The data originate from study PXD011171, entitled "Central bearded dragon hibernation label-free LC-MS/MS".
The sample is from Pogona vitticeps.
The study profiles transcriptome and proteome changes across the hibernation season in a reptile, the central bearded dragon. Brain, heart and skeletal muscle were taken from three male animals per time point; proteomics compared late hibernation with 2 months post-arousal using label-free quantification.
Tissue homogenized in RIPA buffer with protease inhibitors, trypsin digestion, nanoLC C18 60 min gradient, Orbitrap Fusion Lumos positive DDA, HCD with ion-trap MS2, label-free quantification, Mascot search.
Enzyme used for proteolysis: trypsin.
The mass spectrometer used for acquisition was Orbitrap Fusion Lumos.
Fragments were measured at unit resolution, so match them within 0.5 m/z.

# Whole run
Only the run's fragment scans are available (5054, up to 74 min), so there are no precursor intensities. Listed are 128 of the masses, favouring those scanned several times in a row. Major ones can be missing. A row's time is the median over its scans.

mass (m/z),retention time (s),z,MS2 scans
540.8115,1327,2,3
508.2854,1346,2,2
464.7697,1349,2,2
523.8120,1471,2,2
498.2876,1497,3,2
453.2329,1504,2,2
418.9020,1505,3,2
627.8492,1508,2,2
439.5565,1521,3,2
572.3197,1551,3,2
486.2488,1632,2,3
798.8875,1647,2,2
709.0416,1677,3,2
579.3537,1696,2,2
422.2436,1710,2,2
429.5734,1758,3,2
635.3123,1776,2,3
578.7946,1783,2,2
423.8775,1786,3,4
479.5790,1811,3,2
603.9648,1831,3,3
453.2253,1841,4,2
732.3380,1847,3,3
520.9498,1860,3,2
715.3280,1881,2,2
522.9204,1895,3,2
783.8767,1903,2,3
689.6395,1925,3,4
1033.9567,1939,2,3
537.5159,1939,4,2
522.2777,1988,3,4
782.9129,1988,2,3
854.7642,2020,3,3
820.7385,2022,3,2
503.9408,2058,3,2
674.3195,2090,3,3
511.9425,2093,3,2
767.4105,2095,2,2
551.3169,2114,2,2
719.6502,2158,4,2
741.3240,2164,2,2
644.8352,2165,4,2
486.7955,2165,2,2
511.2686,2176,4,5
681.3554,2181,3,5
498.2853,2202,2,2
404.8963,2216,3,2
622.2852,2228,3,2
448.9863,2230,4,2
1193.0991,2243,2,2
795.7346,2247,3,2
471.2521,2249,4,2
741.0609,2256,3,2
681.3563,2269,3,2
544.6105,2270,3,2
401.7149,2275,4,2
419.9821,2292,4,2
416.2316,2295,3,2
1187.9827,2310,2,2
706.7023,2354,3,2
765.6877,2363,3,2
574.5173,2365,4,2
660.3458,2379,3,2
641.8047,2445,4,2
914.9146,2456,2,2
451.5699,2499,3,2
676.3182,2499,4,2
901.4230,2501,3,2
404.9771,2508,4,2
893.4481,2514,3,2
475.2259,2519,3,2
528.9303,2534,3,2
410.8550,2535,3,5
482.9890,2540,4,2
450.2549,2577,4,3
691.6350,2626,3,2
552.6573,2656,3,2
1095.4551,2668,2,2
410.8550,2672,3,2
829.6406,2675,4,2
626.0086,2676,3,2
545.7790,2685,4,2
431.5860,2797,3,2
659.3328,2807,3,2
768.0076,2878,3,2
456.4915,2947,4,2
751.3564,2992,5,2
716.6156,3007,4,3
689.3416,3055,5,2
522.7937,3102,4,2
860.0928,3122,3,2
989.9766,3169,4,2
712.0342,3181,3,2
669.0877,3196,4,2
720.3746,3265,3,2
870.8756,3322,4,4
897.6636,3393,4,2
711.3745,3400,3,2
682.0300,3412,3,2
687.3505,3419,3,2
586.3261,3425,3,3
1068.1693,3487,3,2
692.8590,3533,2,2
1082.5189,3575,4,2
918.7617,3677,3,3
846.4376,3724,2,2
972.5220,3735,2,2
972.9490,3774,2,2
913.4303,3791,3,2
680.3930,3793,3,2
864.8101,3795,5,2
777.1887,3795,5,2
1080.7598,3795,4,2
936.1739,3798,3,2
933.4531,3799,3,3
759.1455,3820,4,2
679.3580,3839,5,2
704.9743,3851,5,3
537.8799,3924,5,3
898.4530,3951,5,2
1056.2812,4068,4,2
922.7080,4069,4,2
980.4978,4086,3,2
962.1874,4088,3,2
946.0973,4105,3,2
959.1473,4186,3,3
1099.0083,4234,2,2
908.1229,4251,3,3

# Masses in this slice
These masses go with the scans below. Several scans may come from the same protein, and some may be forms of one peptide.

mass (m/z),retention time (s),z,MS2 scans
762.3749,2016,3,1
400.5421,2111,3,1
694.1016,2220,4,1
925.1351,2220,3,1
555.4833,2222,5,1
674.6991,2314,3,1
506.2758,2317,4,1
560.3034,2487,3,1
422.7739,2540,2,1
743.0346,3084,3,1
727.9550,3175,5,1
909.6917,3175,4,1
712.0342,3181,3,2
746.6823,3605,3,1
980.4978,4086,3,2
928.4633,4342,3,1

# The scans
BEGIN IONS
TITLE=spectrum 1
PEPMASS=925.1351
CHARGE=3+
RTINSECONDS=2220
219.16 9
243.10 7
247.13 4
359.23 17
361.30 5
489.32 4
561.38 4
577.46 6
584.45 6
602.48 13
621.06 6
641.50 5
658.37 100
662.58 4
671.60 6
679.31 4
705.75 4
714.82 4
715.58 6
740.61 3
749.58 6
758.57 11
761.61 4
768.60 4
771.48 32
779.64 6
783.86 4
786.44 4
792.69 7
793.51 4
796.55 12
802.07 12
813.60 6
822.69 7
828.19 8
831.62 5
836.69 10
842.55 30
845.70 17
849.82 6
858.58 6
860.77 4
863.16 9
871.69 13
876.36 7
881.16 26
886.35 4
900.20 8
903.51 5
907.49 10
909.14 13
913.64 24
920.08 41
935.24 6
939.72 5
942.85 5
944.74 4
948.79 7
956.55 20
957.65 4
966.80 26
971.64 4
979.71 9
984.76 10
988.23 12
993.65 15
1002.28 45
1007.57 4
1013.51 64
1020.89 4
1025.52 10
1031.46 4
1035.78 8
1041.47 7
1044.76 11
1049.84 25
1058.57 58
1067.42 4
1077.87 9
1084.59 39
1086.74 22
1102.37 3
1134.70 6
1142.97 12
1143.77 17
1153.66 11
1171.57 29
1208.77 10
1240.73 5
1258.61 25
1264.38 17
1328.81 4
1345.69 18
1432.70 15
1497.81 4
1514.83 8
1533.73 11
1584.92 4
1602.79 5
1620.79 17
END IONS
Candidates, best first:
#1 FVNKLGHQTKSTSSSSAGNALPSDSPR (confidence 99%)
From: Metabotropic glycine receptor (GPR158, A0A6J0U8M7)
Assignments:
658.37: y6
1013.51: y10
1002.28: b20(2+)
1084.59: y11
771.48: y7
842.55: y8
1171.57: y12
881.16: b17(2+)
966.80: b19(2+)
1258.61: y13
1086.74: y22(2+)
956.55: y9
1345.69: y14
359.23: y3
1264.38: y25(2+)
1620.79: y17
845.70: b16(2+)
1432.70: y15
602.48: b5
802.07: b15(2+) or y17-H2O(2+)
796.55: b7
1142.97: y23(2+)
758.57: b14(2+) or y16-H2O(2+)
1153.66: b10
1533.73: y16
1025.52: b9
836.69: b16-H2O(2+)
907.49: b8-NH3
219.16: a2
584.45: b5-H2O
671.60: b12(2+)
361.30: b3
1240.73: b11
247.13: b2
1007.57: b9-H2O
489.32: b4
957.65: y9 isotope
1497.81: b14-H2O
1584.92: b15-H2O
561.38: y5

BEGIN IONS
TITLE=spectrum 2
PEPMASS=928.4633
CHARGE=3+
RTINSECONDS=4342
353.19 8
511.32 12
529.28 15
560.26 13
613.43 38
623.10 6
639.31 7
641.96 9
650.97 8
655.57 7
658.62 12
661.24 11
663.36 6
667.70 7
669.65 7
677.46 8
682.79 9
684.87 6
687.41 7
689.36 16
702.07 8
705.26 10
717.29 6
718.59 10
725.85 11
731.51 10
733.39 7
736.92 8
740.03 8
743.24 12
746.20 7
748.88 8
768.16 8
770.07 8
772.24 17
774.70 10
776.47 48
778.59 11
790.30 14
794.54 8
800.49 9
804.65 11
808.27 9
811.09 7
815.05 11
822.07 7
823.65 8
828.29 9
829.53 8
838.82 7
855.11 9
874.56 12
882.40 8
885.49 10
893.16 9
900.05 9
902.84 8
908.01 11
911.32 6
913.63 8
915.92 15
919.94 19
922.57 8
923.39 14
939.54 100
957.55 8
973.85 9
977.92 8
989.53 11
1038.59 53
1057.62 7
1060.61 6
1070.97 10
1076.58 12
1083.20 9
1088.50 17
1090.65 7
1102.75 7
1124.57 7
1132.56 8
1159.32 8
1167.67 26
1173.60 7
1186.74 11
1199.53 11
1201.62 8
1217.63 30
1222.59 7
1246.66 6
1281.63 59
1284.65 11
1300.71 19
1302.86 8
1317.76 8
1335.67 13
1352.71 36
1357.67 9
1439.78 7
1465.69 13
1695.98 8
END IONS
Candidates, best first:
#1 ELQGTPYEAVETLANEVYYPELVR (confidence 99%)
From: ProSAAS (PCSK1N, A0A6J0VAV9)
Assignments:
939.54: y7
1281.63: y10
1038.59: y8
776.47: y6
613.43: y5
1352.71: y11
1217.63: b11
1167.67: y9
1088.50: b10
529.28: b5
1465.69: y12
1335.67: y11-NH3
511.32: b5-H2O
989.53: b9
1199.53: b11-H2O or b21(2+)
1695.98: y14
353.19: b3-H2O
650.97: b12-H2O(2+)
733.39: y12(2+)
1246.66: b22-H2O(2+)
1060.61: a10

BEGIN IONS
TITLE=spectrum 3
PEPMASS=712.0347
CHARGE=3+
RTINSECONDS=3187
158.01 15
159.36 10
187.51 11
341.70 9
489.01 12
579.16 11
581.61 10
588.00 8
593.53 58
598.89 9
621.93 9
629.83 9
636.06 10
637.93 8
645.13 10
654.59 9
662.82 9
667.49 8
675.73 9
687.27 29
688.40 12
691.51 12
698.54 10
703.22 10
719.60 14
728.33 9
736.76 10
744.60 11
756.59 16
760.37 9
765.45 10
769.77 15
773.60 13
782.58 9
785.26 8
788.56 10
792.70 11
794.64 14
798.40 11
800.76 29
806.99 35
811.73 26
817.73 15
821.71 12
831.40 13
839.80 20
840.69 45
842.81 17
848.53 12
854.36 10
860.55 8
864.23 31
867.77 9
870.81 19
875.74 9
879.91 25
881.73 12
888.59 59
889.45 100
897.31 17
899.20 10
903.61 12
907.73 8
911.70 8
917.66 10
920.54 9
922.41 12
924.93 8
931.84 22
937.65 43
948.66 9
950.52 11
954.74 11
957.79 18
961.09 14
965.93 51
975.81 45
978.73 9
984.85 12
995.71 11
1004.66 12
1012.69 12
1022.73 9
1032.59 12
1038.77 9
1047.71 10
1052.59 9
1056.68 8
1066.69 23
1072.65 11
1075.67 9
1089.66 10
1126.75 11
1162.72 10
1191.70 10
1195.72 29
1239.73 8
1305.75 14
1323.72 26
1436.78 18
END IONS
Candidates, best first:
#1 ALSSPGGQLQEEHLAQALER (confidence 99%)
From: ProSAAS (PCSK1N, A0A6J0VAV9)
Assignments:
888.59: y16(2+)
975.81: y18(2+)
937.65: y8
800.76: y7
1195.72: y10
1323.72: y11
811.73: y14(2+) or b9
1066.69: y9
1436.78: y12
698.54: b8
662.82: y11(2+)
911.70: a10

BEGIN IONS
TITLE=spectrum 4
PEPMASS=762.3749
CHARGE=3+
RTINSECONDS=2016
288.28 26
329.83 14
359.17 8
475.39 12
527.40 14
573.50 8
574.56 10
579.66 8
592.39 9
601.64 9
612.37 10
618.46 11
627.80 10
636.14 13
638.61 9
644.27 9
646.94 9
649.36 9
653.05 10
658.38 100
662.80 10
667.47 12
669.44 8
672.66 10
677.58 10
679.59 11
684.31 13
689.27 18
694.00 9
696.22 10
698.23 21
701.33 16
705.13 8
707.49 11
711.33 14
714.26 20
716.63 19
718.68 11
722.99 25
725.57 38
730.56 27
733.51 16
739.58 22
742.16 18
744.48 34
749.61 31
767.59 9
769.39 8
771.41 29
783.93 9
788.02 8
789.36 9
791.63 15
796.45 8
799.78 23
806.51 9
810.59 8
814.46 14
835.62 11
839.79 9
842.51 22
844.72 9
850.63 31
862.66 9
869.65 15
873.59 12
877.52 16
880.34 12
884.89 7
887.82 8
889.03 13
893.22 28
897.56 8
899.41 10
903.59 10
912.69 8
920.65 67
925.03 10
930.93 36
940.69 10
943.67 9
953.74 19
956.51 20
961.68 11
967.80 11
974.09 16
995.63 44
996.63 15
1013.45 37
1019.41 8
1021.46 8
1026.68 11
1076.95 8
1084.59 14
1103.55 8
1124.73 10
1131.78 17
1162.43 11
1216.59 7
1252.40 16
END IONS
Against scan 1, the neutral mass is about 488.28 Da lighter. Recurring here: scan 1's y3, y6, y7, y8, y9, y10 and y11.
Candidates, best first:
#1 LGHQTKSTSSSSAGNALPSDSPR (confidence 99%)
From: Metabotropic glycine receptor (GPR158, A0A6J0U8M7)
Assignments:
658.38: y6
1013.45: y10
771.41: y7
842.51: y8
956.51: y9
329.83: y6(2+)
814.46: b17(2+)
1084.59: y11
767.59: y16(2+)
359.17: y3
897.56: b19-H2O(2+)

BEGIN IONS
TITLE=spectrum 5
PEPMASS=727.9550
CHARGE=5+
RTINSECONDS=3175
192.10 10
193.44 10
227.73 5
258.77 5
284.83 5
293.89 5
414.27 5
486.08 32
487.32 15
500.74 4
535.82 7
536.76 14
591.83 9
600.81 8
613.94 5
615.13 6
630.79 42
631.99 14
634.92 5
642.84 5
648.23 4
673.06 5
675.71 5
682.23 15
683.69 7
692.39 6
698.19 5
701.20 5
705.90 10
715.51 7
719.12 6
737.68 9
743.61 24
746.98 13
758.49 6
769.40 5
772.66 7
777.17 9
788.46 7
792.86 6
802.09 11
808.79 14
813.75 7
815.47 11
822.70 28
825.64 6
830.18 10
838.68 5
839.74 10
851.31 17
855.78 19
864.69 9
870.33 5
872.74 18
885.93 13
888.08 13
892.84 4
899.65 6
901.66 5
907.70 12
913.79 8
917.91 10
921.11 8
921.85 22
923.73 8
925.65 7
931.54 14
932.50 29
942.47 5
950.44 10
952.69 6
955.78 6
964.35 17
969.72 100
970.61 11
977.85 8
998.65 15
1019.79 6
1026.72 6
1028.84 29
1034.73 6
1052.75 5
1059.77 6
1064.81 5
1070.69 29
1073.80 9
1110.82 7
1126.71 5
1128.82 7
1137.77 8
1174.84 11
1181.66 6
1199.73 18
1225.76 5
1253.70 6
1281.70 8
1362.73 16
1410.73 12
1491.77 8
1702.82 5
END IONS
Candidates, best first:
#1 SMTSNSQKPLASRVDVC(cam)PWEYETPELPKTER (confidence 99%)
From: Metabotropic glycine receptor (GPR158, A0A6J0U8M7)
Assignments:
969.72: y8
1070.69: y9
743.61: y6
1199.73: y10
872.74: y7
1362.73: y11
682.23: y11(2+)
931.54: b17(2+)
888.08: y14(2+)
802.09: b15(2+)
970.61: y8 isotope
839.74: y13(2+)
864.69: b8
1281.70: y21(2+)
1491.77: y12
1137.77: b20(2+)
952.69: y8-NH3
1052.75: y9-H2O

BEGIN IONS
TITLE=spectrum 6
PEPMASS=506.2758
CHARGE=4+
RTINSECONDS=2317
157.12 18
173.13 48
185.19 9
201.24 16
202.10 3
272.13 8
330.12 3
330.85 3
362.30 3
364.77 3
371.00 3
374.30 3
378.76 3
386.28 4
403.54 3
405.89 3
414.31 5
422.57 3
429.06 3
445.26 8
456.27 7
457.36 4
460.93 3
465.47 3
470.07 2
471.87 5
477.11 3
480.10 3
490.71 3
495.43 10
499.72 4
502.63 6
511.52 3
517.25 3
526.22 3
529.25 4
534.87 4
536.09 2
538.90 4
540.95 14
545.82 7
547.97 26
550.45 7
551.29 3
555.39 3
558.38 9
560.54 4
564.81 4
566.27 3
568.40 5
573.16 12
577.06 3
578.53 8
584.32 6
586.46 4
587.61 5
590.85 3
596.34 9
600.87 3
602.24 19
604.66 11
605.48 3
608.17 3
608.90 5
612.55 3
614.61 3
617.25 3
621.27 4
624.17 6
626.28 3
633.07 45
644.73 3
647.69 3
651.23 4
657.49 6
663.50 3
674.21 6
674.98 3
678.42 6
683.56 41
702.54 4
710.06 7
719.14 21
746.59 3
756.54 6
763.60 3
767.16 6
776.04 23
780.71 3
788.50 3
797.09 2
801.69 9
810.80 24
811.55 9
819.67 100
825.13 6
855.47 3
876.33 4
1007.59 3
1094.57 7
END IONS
Candidates, best first:
#1 SIALSNATGLSSNKTSKSQK (confidence 99%)
From: Metabotropic glycine receptor (GPR158, A0A6J0U8M7)
Assignments:
819.67: y16(2+)
173.13: a2
633.07: y12(2+)
683.56: y13(2+)
547.97: y10(2+)
810.80: y16-H2O(2+) or y16-NH3(2+)
776.04: y15(2+)
719.14: y14(2+)
201.24: b2
540.95: y16-H2O(3+) or y16-NH3(3+)
604.66: y11(2+)
558.38: a6
272.13: b3
1094.57: y10
657.49: b7
678.42: y6
586.46: b6
1007.59: y9
362.30: y3

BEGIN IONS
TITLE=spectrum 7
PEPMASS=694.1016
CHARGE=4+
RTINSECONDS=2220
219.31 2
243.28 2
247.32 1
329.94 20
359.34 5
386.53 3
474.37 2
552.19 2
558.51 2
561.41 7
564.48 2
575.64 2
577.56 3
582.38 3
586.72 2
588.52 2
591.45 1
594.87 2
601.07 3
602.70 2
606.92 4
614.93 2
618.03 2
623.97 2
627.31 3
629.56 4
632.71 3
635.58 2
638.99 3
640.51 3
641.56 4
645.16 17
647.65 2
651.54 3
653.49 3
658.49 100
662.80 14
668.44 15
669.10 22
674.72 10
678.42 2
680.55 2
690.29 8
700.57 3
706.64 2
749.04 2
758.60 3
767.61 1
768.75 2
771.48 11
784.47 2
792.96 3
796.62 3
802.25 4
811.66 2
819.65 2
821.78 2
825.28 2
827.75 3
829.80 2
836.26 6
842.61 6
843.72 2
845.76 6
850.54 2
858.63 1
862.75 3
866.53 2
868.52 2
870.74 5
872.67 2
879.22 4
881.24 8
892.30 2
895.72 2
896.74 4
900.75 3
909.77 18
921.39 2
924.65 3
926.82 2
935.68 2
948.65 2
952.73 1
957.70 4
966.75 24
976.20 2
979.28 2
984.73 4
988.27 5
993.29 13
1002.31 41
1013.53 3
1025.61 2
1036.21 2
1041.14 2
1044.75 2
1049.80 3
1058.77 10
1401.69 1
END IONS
The same neutral mass as scan 1, at another charge and at about the same time. Recurring here: that scan's b19(2+), b20(2+), y3, y5, y6, y7, y8 and y10.
Candidates, best first:
#1 FVNKLGHQTKSTSSSSAGNALPSDSPR (confidence 99%)
From: Metabotropic glycine receptor (GPR158, A0A6J0U8M7)
Assignments:
658.49: y6
1002.31: b20(2+)
966.75: b19(2+)
329.94: y6(2+)
909.77: b18(2+)
645.16: b19(3+)
668.44: b20(3+)
993.29: b20-H2O(2+)
771.48: y7
1058.77: b21(2+)
881.24: b17(2+)
561.41: y5
845.76: b16(2+)
842.61: y8
359.34: y3
796.62: b7
640.51: y6-H2O
1013.53: y10
924.65: b8
219.31: a2
843.72: y8 isotope
474.37: y4

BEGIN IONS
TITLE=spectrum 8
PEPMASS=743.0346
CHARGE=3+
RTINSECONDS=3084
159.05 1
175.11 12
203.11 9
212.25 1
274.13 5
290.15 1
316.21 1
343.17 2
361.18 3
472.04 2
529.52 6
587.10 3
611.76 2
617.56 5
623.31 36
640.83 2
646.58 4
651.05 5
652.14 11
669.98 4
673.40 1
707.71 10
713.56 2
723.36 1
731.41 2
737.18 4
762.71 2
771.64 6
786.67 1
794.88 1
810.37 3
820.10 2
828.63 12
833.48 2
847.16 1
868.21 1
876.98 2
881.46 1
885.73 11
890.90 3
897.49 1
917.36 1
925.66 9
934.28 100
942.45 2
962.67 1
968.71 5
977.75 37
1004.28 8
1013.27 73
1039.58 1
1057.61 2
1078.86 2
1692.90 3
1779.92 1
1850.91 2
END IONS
Candidates, best first:
#1 AMASPNNQLQDDRLAQALDR (confidence 99%)
From: ProSAAS (PCSK1N, A0A6J0VAV9)
Assignments:
934.28: y16(2+)
1013.27: y18(2+)
977.75: y17(2+)
623.31: y16(3+)
175.11: y1
828.63: y14(2+)
885.73: y15(2+)
652.14: y17(3+)
707.71: y12(2+)
203.11: b2
925.66: y8-NH3 or y16-NH3(2+)
529.52: y9(2+)
771.64: y13(2+)
651.05: y11(2+)
968.71: y17-H2O(2+)
274.13: b3
737.18: prec-H2O(3+)
361.18: b4
587.10: y10(2+)
1057.61: y9
942.45: y8
1078.86: y19(2+)
673.40: y6

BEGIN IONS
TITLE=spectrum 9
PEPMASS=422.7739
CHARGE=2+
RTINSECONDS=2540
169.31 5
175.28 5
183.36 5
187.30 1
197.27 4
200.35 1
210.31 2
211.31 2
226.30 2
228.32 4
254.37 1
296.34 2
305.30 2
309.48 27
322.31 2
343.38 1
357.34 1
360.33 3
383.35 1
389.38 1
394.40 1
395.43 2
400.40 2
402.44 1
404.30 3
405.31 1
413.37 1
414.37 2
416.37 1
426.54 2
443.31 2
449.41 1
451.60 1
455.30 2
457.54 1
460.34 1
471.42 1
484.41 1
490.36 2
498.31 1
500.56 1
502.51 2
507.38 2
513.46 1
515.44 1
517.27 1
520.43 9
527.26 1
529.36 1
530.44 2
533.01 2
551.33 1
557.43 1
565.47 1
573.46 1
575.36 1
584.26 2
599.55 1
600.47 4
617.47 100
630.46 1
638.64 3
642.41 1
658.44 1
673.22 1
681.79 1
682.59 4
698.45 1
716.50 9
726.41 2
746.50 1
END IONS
Candidates, best first:
#1 KVPVVFR (confidence 95%)
From: S-formylglutathione hydrolase (ESD, A0A6J0TC16)
Assignments:
617.47: y5
309.48: y5(2+)
520.43: y4
716.50: y6
175.28: y1
228.32: b2
600.47: y5-NH3
404.30: y3-NH3
210.31: b2-H2O
322.31: y2

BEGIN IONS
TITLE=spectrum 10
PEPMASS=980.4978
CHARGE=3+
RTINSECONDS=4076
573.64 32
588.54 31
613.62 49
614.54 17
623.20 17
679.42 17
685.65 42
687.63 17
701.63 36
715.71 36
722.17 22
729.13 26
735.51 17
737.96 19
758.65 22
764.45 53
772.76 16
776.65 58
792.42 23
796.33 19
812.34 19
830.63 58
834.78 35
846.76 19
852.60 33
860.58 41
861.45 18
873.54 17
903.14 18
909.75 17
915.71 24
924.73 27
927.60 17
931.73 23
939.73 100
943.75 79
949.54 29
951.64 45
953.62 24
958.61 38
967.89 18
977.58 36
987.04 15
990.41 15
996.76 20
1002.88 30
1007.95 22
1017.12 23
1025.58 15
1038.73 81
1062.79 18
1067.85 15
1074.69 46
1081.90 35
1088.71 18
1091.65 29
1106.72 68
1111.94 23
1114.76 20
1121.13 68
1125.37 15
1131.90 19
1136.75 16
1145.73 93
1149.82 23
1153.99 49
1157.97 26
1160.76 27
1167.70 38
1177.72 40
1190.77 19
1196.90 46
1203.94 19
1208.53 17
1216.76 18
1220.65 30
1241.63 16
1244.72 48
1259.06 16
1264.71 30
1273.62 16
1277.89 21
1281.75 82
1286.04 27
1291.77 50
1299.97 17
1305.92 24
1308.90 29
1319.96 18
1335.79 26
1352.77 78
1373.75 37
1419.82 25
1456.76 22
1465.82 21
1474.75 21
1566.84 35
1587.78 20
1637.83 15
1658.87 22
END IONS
Compared with scan 2, this peptide measures about 156.10 Da heavier. Recurring here: that scan's y5, y6, y7, y8, y9, y10, y11 and y12. Moved by the same mass: scan 2's b5 to 685.65 (b6 here), b9 to 1145.73 (b10 here), b10 to 1244.72 (b11 here), b11 to 1373.75 (b12 here).
Candidates, best first:
#1 RELQGTPYEAVETLANEVYYPELVR (confidence 99%)
From: ProSAAS (PCSK1N, A0A6J0VAV9)
Assignments:
939.73: y7
1145.73: b10
1281.75: y10
1038.73: y8
1352.77: y11
776.65: y6
613.62: y5
1244.72: b11
1074.69: b9
951.64: b17(2+)
685.65: b6
1167.70: y9
1373.75: b12
1566.84: y13
573.64: b10(2+)
1335.79: y11-NH3
1149.82: y9-H2O
758.65: y6-H2O
1658.87: b15
1474.75: b13
1465.82: y12
1587.78: b14
737.96: b13(2+)
623.20: b11(2+)
927.60: b8-H2O
614.54: y5 isotope
687.63: b12(2+)

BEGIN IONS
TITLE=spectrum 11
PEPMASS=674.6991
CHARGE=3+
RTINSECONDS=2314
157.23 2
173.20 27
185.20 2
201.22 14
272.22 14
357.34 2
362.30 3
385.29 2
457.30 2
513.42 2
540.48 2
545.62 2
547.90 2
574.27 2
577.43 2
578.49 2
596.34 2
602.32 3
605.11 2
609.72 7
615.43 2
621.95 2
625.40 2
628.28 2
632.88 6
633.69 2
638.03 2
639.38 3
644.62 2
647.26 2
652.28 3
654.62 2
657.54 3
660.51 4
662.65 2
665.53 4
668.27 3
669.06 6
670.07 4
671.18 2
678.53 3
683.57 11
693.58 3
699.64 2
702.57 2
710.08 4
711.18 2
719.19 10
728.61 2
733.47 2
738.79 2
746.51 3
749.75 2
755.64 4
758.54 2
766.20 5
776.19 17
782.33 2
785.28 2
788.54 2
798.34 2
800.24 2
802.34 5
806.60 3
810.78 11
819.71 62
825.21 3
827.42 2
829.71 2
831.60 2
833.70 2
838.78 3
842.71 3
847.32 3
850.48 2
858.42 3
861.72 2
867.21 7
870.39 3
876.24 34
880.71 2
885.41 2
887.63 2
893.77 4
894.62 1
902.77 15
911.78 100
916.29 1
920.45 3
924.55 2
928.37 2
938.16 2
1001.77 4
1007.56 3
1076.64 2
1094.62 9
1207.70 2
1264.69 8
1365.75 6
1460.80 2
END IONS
Same neutral mass as scan 6, in a different charge state and at about the same time. Shared peaks include scan 6's y6, y9, y10, y12(2+), y13(2+), y14(2+), y15(2+) and y16(2+).
Candidates, best first:
#1 SIALSNATGLSSNKTSKSQK (confidence 99%)
From: Metabotropic glycine receptor (GPR158, A0A6J0U8M7)
Assignments:
911.78: y18(2+)
819.71: y16(2+)
876.24: y17(2+)
173.20: a2
776.19: y15(2+)
902.77: y18-H2O(2+)
272.22: b3
201.22: b2
810.78: y16-H2O(2+) or y16-NH3(2+)
683.57: y13(2+)
719.19: y14(2+)
1094.62: y10
1264.69: y12
1365.75: y13
632.88: y12(2+)
1007.56: y9
806.60: y7
639.38: b7-H2O
678.53: y6
920.45: y8
362.30: y3
1207.70: y11
788.54: y7-H2O

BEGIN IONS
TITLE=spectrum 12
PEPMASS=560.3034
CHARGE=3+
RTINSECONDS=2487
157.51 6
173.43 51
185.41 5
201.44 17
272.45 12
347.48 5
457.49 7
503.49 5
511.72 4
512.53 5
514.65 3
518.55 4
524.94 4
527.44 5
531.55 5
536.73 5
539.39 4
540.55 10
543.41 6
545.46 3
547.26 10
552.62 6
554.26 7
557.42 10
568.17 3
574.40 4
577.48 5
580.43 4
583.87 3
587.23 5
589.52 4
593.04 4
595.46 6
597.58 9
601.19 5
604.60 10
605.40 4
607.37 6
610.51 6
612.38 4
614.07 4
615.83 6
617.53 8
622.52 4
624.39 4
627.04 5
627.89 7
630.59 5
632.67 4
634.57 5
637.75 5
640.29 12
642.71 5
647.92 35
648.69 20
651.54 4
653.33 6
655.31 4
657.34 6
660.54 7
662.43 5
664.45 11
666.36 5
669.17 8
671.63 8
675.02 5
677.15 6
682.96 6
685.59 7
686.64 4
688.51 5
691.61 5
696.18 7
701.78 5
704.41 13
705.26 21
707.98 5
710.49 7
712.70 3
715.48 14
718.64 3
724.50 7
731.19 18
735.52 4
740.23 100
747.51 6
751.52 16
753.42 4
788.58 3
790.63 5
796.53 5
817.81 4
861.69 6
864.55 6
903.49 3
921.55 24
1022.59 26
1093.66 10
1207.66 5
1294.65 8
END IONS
Relative to scan 6, this peptide measures about 343.19 Da lighter. Recurring here: scan 6's b7. Shifted by that mass, divided by the ion's charge: scan 6's y9 to 664.45 (y6 here), y10 to 751.52 (y7 here), y14(2+) to 547.26 (y11(2+) here), y15(2+) to 604.60 (y12(2+) here), y16(2+) to 647.92 (y13(2+) here).
Candidates, best first:
#1 SIALSNATGLSSNKTSK (confidence 99%)
From: Metabotropic glycine receptor (GPR158, A0A6J0U8M7)
Assignments:
740.23: y15(2+)
647.92: y13(2+)
1022.59: y10
921.55: y9
731.19: y15-H2O(2+)
751.52: y7
704.41: y14(2+)
664.45: y6
604.60: y12(2+)
547.26: y11(2+)
1093.66: y11
1294.65: y13
864.55: y8
657.34: b7
577.48: y5
796.53: y16(2+)
1207.66: y12

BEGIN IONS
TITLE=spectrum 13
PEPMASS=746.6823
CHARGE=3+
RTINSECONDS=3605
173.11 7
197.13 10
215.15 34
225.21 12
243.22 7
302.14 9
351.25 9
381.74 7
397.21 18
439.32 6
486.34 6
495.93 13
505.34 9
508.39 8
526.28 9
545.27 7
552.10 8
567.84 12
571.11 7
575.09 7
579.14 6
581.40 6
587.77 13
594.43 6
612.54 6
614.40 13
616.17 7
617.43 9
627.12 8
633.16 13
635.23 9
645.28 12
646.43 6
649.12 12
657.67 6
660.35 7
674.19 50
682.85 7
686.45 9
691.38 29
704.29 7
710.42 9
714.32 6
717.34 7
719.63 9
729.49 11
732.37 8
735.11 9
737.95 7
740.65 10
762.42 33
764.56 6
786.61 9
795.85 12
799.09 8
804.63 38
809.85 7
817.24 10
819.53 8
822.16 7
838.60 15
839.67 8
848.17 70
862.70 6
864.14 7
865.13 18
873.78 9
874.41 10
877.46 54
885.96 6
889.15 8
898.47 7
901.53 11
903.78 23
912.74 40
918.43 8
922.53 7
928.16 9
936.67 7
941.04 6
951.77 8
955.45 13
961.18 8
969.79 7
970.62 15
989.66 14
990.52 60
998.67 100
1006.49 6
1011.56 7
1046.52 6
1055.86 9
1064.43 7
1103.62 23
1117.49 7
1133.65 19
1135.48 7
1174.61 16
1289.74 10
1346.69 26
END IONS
Candidates, best first:
#1 ELGDESNFGDALLDAGEAMKR (confidence 99%)
From: Endophilin-A2 (SH3GL1, A0ABM5EM65)
Assignments:
998.67: y19(2+)
848.17: y16(2+)
990.52: y9
877.46: y8
674.19: y13(2+)
912.74: y17(2+)
804.63: y15(2+)
215.15: a2
762.42: y7
691.38: y6
1346.69: y13
1103.62: y10
397.21: b4-H2O
1174.61: y11
989.66: y19-H2O(2+)
495.93: y9(2+)
587.77: y11(2+)
225.21: b2-H2O
645.28: y12(2+)
874.41: b8-H2O
1289.74: y12
740.65: prec-H2O(3+)
526.28: b5-H2O
505.34: y4
1135.48: b11
243.22: b2
717.34: a7
1064.43: b10
381.74: y7(2+)
1117.49: b11-H2O
439.32: y8(2+)

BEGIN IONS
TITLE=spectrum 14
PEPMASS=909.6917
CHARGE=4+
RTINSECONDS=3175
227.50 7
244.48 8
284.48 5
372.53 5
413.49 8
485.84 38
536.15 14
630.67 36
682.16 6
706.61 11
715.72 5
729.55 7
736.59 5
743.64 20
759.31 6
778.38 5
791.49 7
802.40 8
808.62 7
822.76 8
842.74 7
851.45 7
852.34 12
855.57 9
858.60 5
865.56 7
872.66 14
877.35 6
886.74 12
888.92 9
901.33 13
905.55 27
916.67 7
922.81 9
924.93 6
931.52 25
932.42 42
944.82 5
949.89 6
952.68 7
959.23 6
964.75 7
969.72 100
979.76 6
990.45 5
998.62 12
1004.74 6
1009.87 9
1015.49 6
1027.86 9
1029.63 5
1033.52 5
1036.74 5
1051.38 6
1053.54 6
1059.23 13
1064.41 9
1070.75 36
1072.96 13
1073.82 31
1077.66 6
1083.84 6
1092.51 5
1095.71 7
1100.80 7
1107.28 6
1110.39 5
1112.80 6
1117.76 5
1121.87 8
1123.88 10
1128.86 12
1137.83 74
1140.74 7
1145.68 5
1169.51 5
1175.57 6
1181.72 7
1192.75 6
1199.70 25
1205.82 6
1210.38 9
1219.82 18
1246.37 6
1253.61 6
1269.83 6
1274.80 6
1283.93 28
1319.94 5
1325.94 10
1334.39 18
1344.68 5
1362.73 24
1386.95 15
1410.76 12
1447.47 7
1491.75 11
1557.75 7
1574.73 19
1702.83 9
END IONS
Same neutral mass as scan 5, at another charge and at about the same time. Recurring here: that scan's y6, y7, y8, y9, y10, y11, y11(2+) and y12.
Candidates, best first:
#1 SMTSNSQKPLASRVDVC(cam)PWEYETPELPKTER (confidence 99%)
From: Metabotropic glycine receptor (GPR158, A0A6J0U8M7)
Assignments:
969.72: y8
1137.83: b20(2+)
630.67: y5
1070.75: y9
1283.93: b22(2+)
905.55: prec-H2O(4+)
931.52: b17(2+)
1199.70: y10
1362.73: y11
743.64: y6
1334.39: b23(2+)
1386.95: y23(2+)
872.66: y7
536.15: y9(2+)
1128.86: b20-H2O(2+)
1491.75: y12
922.81: b17-H2O(2+)
1064.41: b19-H2O(2+)
855.57: y7-NH3
1210.38: b21-H2O(2+)
1181.72: y10-H2O
952.68: y8-NH3
1447.47: b25(2+)
682.16: y11(2+)
1246.37: y20(2+)
1145.68: b11
1117.76: a11
736.59: b7
372.53: y6(2+)

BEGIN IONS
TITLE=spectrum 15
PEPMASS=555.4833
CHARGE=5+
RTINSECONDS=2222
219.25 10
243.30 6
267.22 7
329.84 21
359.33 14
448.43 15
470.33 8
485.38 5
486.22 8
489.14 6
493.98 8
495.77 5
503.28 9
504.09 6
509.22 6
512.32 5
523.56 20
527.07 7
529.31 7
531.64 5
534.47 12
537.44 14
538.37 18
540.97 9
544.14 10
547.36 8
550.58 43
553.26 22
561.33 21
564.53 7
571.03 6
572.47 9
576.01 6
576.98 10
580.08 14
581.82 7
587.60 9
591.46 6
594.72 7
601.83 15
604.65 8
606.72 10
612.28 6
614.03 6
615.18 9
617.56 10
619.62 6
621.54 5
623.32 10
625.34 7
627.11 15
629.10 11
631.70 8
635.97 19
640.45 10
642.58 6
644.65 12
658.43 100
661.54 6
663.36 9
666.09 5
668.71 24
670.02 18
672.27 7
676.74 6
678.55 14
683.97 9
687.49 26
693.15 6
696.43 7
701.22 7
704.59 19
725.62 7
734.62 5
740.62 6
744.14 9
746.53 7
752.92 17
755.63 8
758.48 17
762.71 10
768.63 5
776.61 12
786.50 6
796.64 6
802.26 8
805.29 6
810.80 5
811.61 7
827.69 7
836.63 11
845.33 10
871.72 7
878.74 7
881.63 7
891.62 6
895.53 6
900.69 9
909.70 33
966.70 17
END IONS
Same neutral mass as scan 7, in a different charge state and at about the same time. The peaks in common include that scan's b7, b18(2+), b19(2+), y3, y5 and y6.
Candidates, best first:
#1 FVNKLGHQTKSTSSSSAGNALPSDSPR (confidence 99%)
From: Metabotropic glycine receptor (GPR158, A0A6J0U8M7)
Assignments:
658.43: y6
909.70: b18(2+)
561.33: y5
966.70: b19(2+)
758.48: b14(2+) or y16-H2O(2+)
359.33: y3
219.25: a2
762.71: y23(3+)
640.45: y6-H2O
802.26: b15(2+) or y17-H2O(2+)
796.64: b7

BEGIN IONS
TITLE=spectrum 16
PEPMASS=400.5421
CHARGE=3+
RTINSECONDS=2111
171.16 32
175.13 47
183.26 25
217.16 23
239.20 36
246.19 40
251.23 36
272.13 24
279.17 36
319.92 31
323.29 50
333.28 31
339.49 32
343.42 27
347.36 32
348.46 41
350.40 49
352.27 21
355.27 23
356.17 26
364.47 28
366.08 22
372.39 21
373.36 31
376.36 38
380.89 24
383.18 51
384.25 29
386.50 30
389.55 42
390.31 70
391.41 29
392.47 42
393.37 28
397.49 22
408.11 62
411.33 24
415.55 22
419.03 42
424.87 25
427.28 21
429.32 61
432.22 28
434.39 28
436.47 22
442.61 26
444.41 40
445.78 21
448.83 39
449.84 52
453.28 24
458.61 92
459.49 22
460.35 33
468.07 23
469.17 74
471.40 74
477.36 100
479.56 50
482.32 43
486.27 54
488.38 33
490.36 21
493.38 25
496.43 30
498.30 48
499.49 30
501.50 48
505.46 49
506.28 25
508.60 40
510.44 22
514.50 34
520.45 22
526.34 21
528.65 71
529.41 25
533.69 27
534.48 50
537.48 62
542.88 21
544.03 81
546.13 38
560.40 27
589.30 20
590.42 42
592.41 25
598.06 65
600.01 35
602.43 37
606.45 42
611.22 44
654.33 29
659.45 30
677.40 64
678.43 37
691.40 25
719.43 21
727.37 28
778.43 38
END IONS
Candidates, best first:
#1 GGGLTHSLSGGTR (confidence 99%)
From: ProSAAS (PCSK1N, A0A6J0VAV9)
Assignments:
477.36: y5
458.61: y9(2+)
390.31: y4
677.40: y7
408.11: y8(2+)
175.13: y1
590.42: y6
678.43: y7 isotope
339.49: y7(2+)
333.28: y3
434.39: b10(2+)

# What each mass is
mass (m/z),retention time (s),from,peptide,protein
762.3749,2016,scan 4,LGHQTKSTSSSSAGNALPSDSPR,GPR158
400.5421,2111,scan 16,GGGLTHSLSGGTR,PCSK1N
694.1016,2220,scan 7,FVNKLGHQTKSTSSSSAGNALPSDSPR,GPR158
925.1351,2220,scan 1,FVNKLGHQTKSTSSSSAGNALPSDSPR,GPR158
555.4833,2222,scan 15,FVNKLGHQTKSTSSSSAGNALPSDSPR,GPR158
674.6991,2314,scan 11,SIALSNATGLSSNKTSKSQK,GPR158
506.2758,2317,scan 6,SIALSNATGLSSNKTSKSQK,GPR158
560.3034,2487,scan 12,SIALSNATGLSSNKTSK,GPR158
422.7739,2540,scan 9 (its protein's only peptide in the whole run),KVPVVFR,ESD (rests on one peptide)
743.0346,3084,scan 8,AMASPNNQLQDDRLAQALDR,PCSK1N
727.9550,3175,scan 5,SMTSNSQKPLASRVDVC(cam)PWEYETPELPKTER,GPR158
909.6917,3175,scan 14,SMTSNSQKPLASRVDVC(cam)PWEYETPELPKTER,GPR158
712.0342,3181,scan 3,ALSSPGGQLQEEHLAQALER,PCSK1N
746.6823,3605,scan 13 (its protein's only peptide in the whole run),ELGDESNFGDALLDAGEAMKR,SH3GL1 (rests on one peptide)
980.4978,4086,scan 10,RELQGTPYEAVETLANEVYYPELVR,PCSK1N
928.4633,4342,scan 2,ELQGTPYEAVETLANEVYYPELVR,PCSK1N

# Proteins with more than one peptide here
- Scans 1, 4, 5, 6, 7, 11, 12, 14 and 15: 5 peptides of Metabotropic glycine receptor (GPR158, A0A6J0U8M7). These scans cover residues 1124-1201 of its 1201 residues.
- Scans 2, 3, 8, 10 and 16: 5 peptides of ProSAAS (PCSK1N, A0A6J0VAV9). These scans cover residues 89-101, 105-129 and 136-175 of its 363 residues.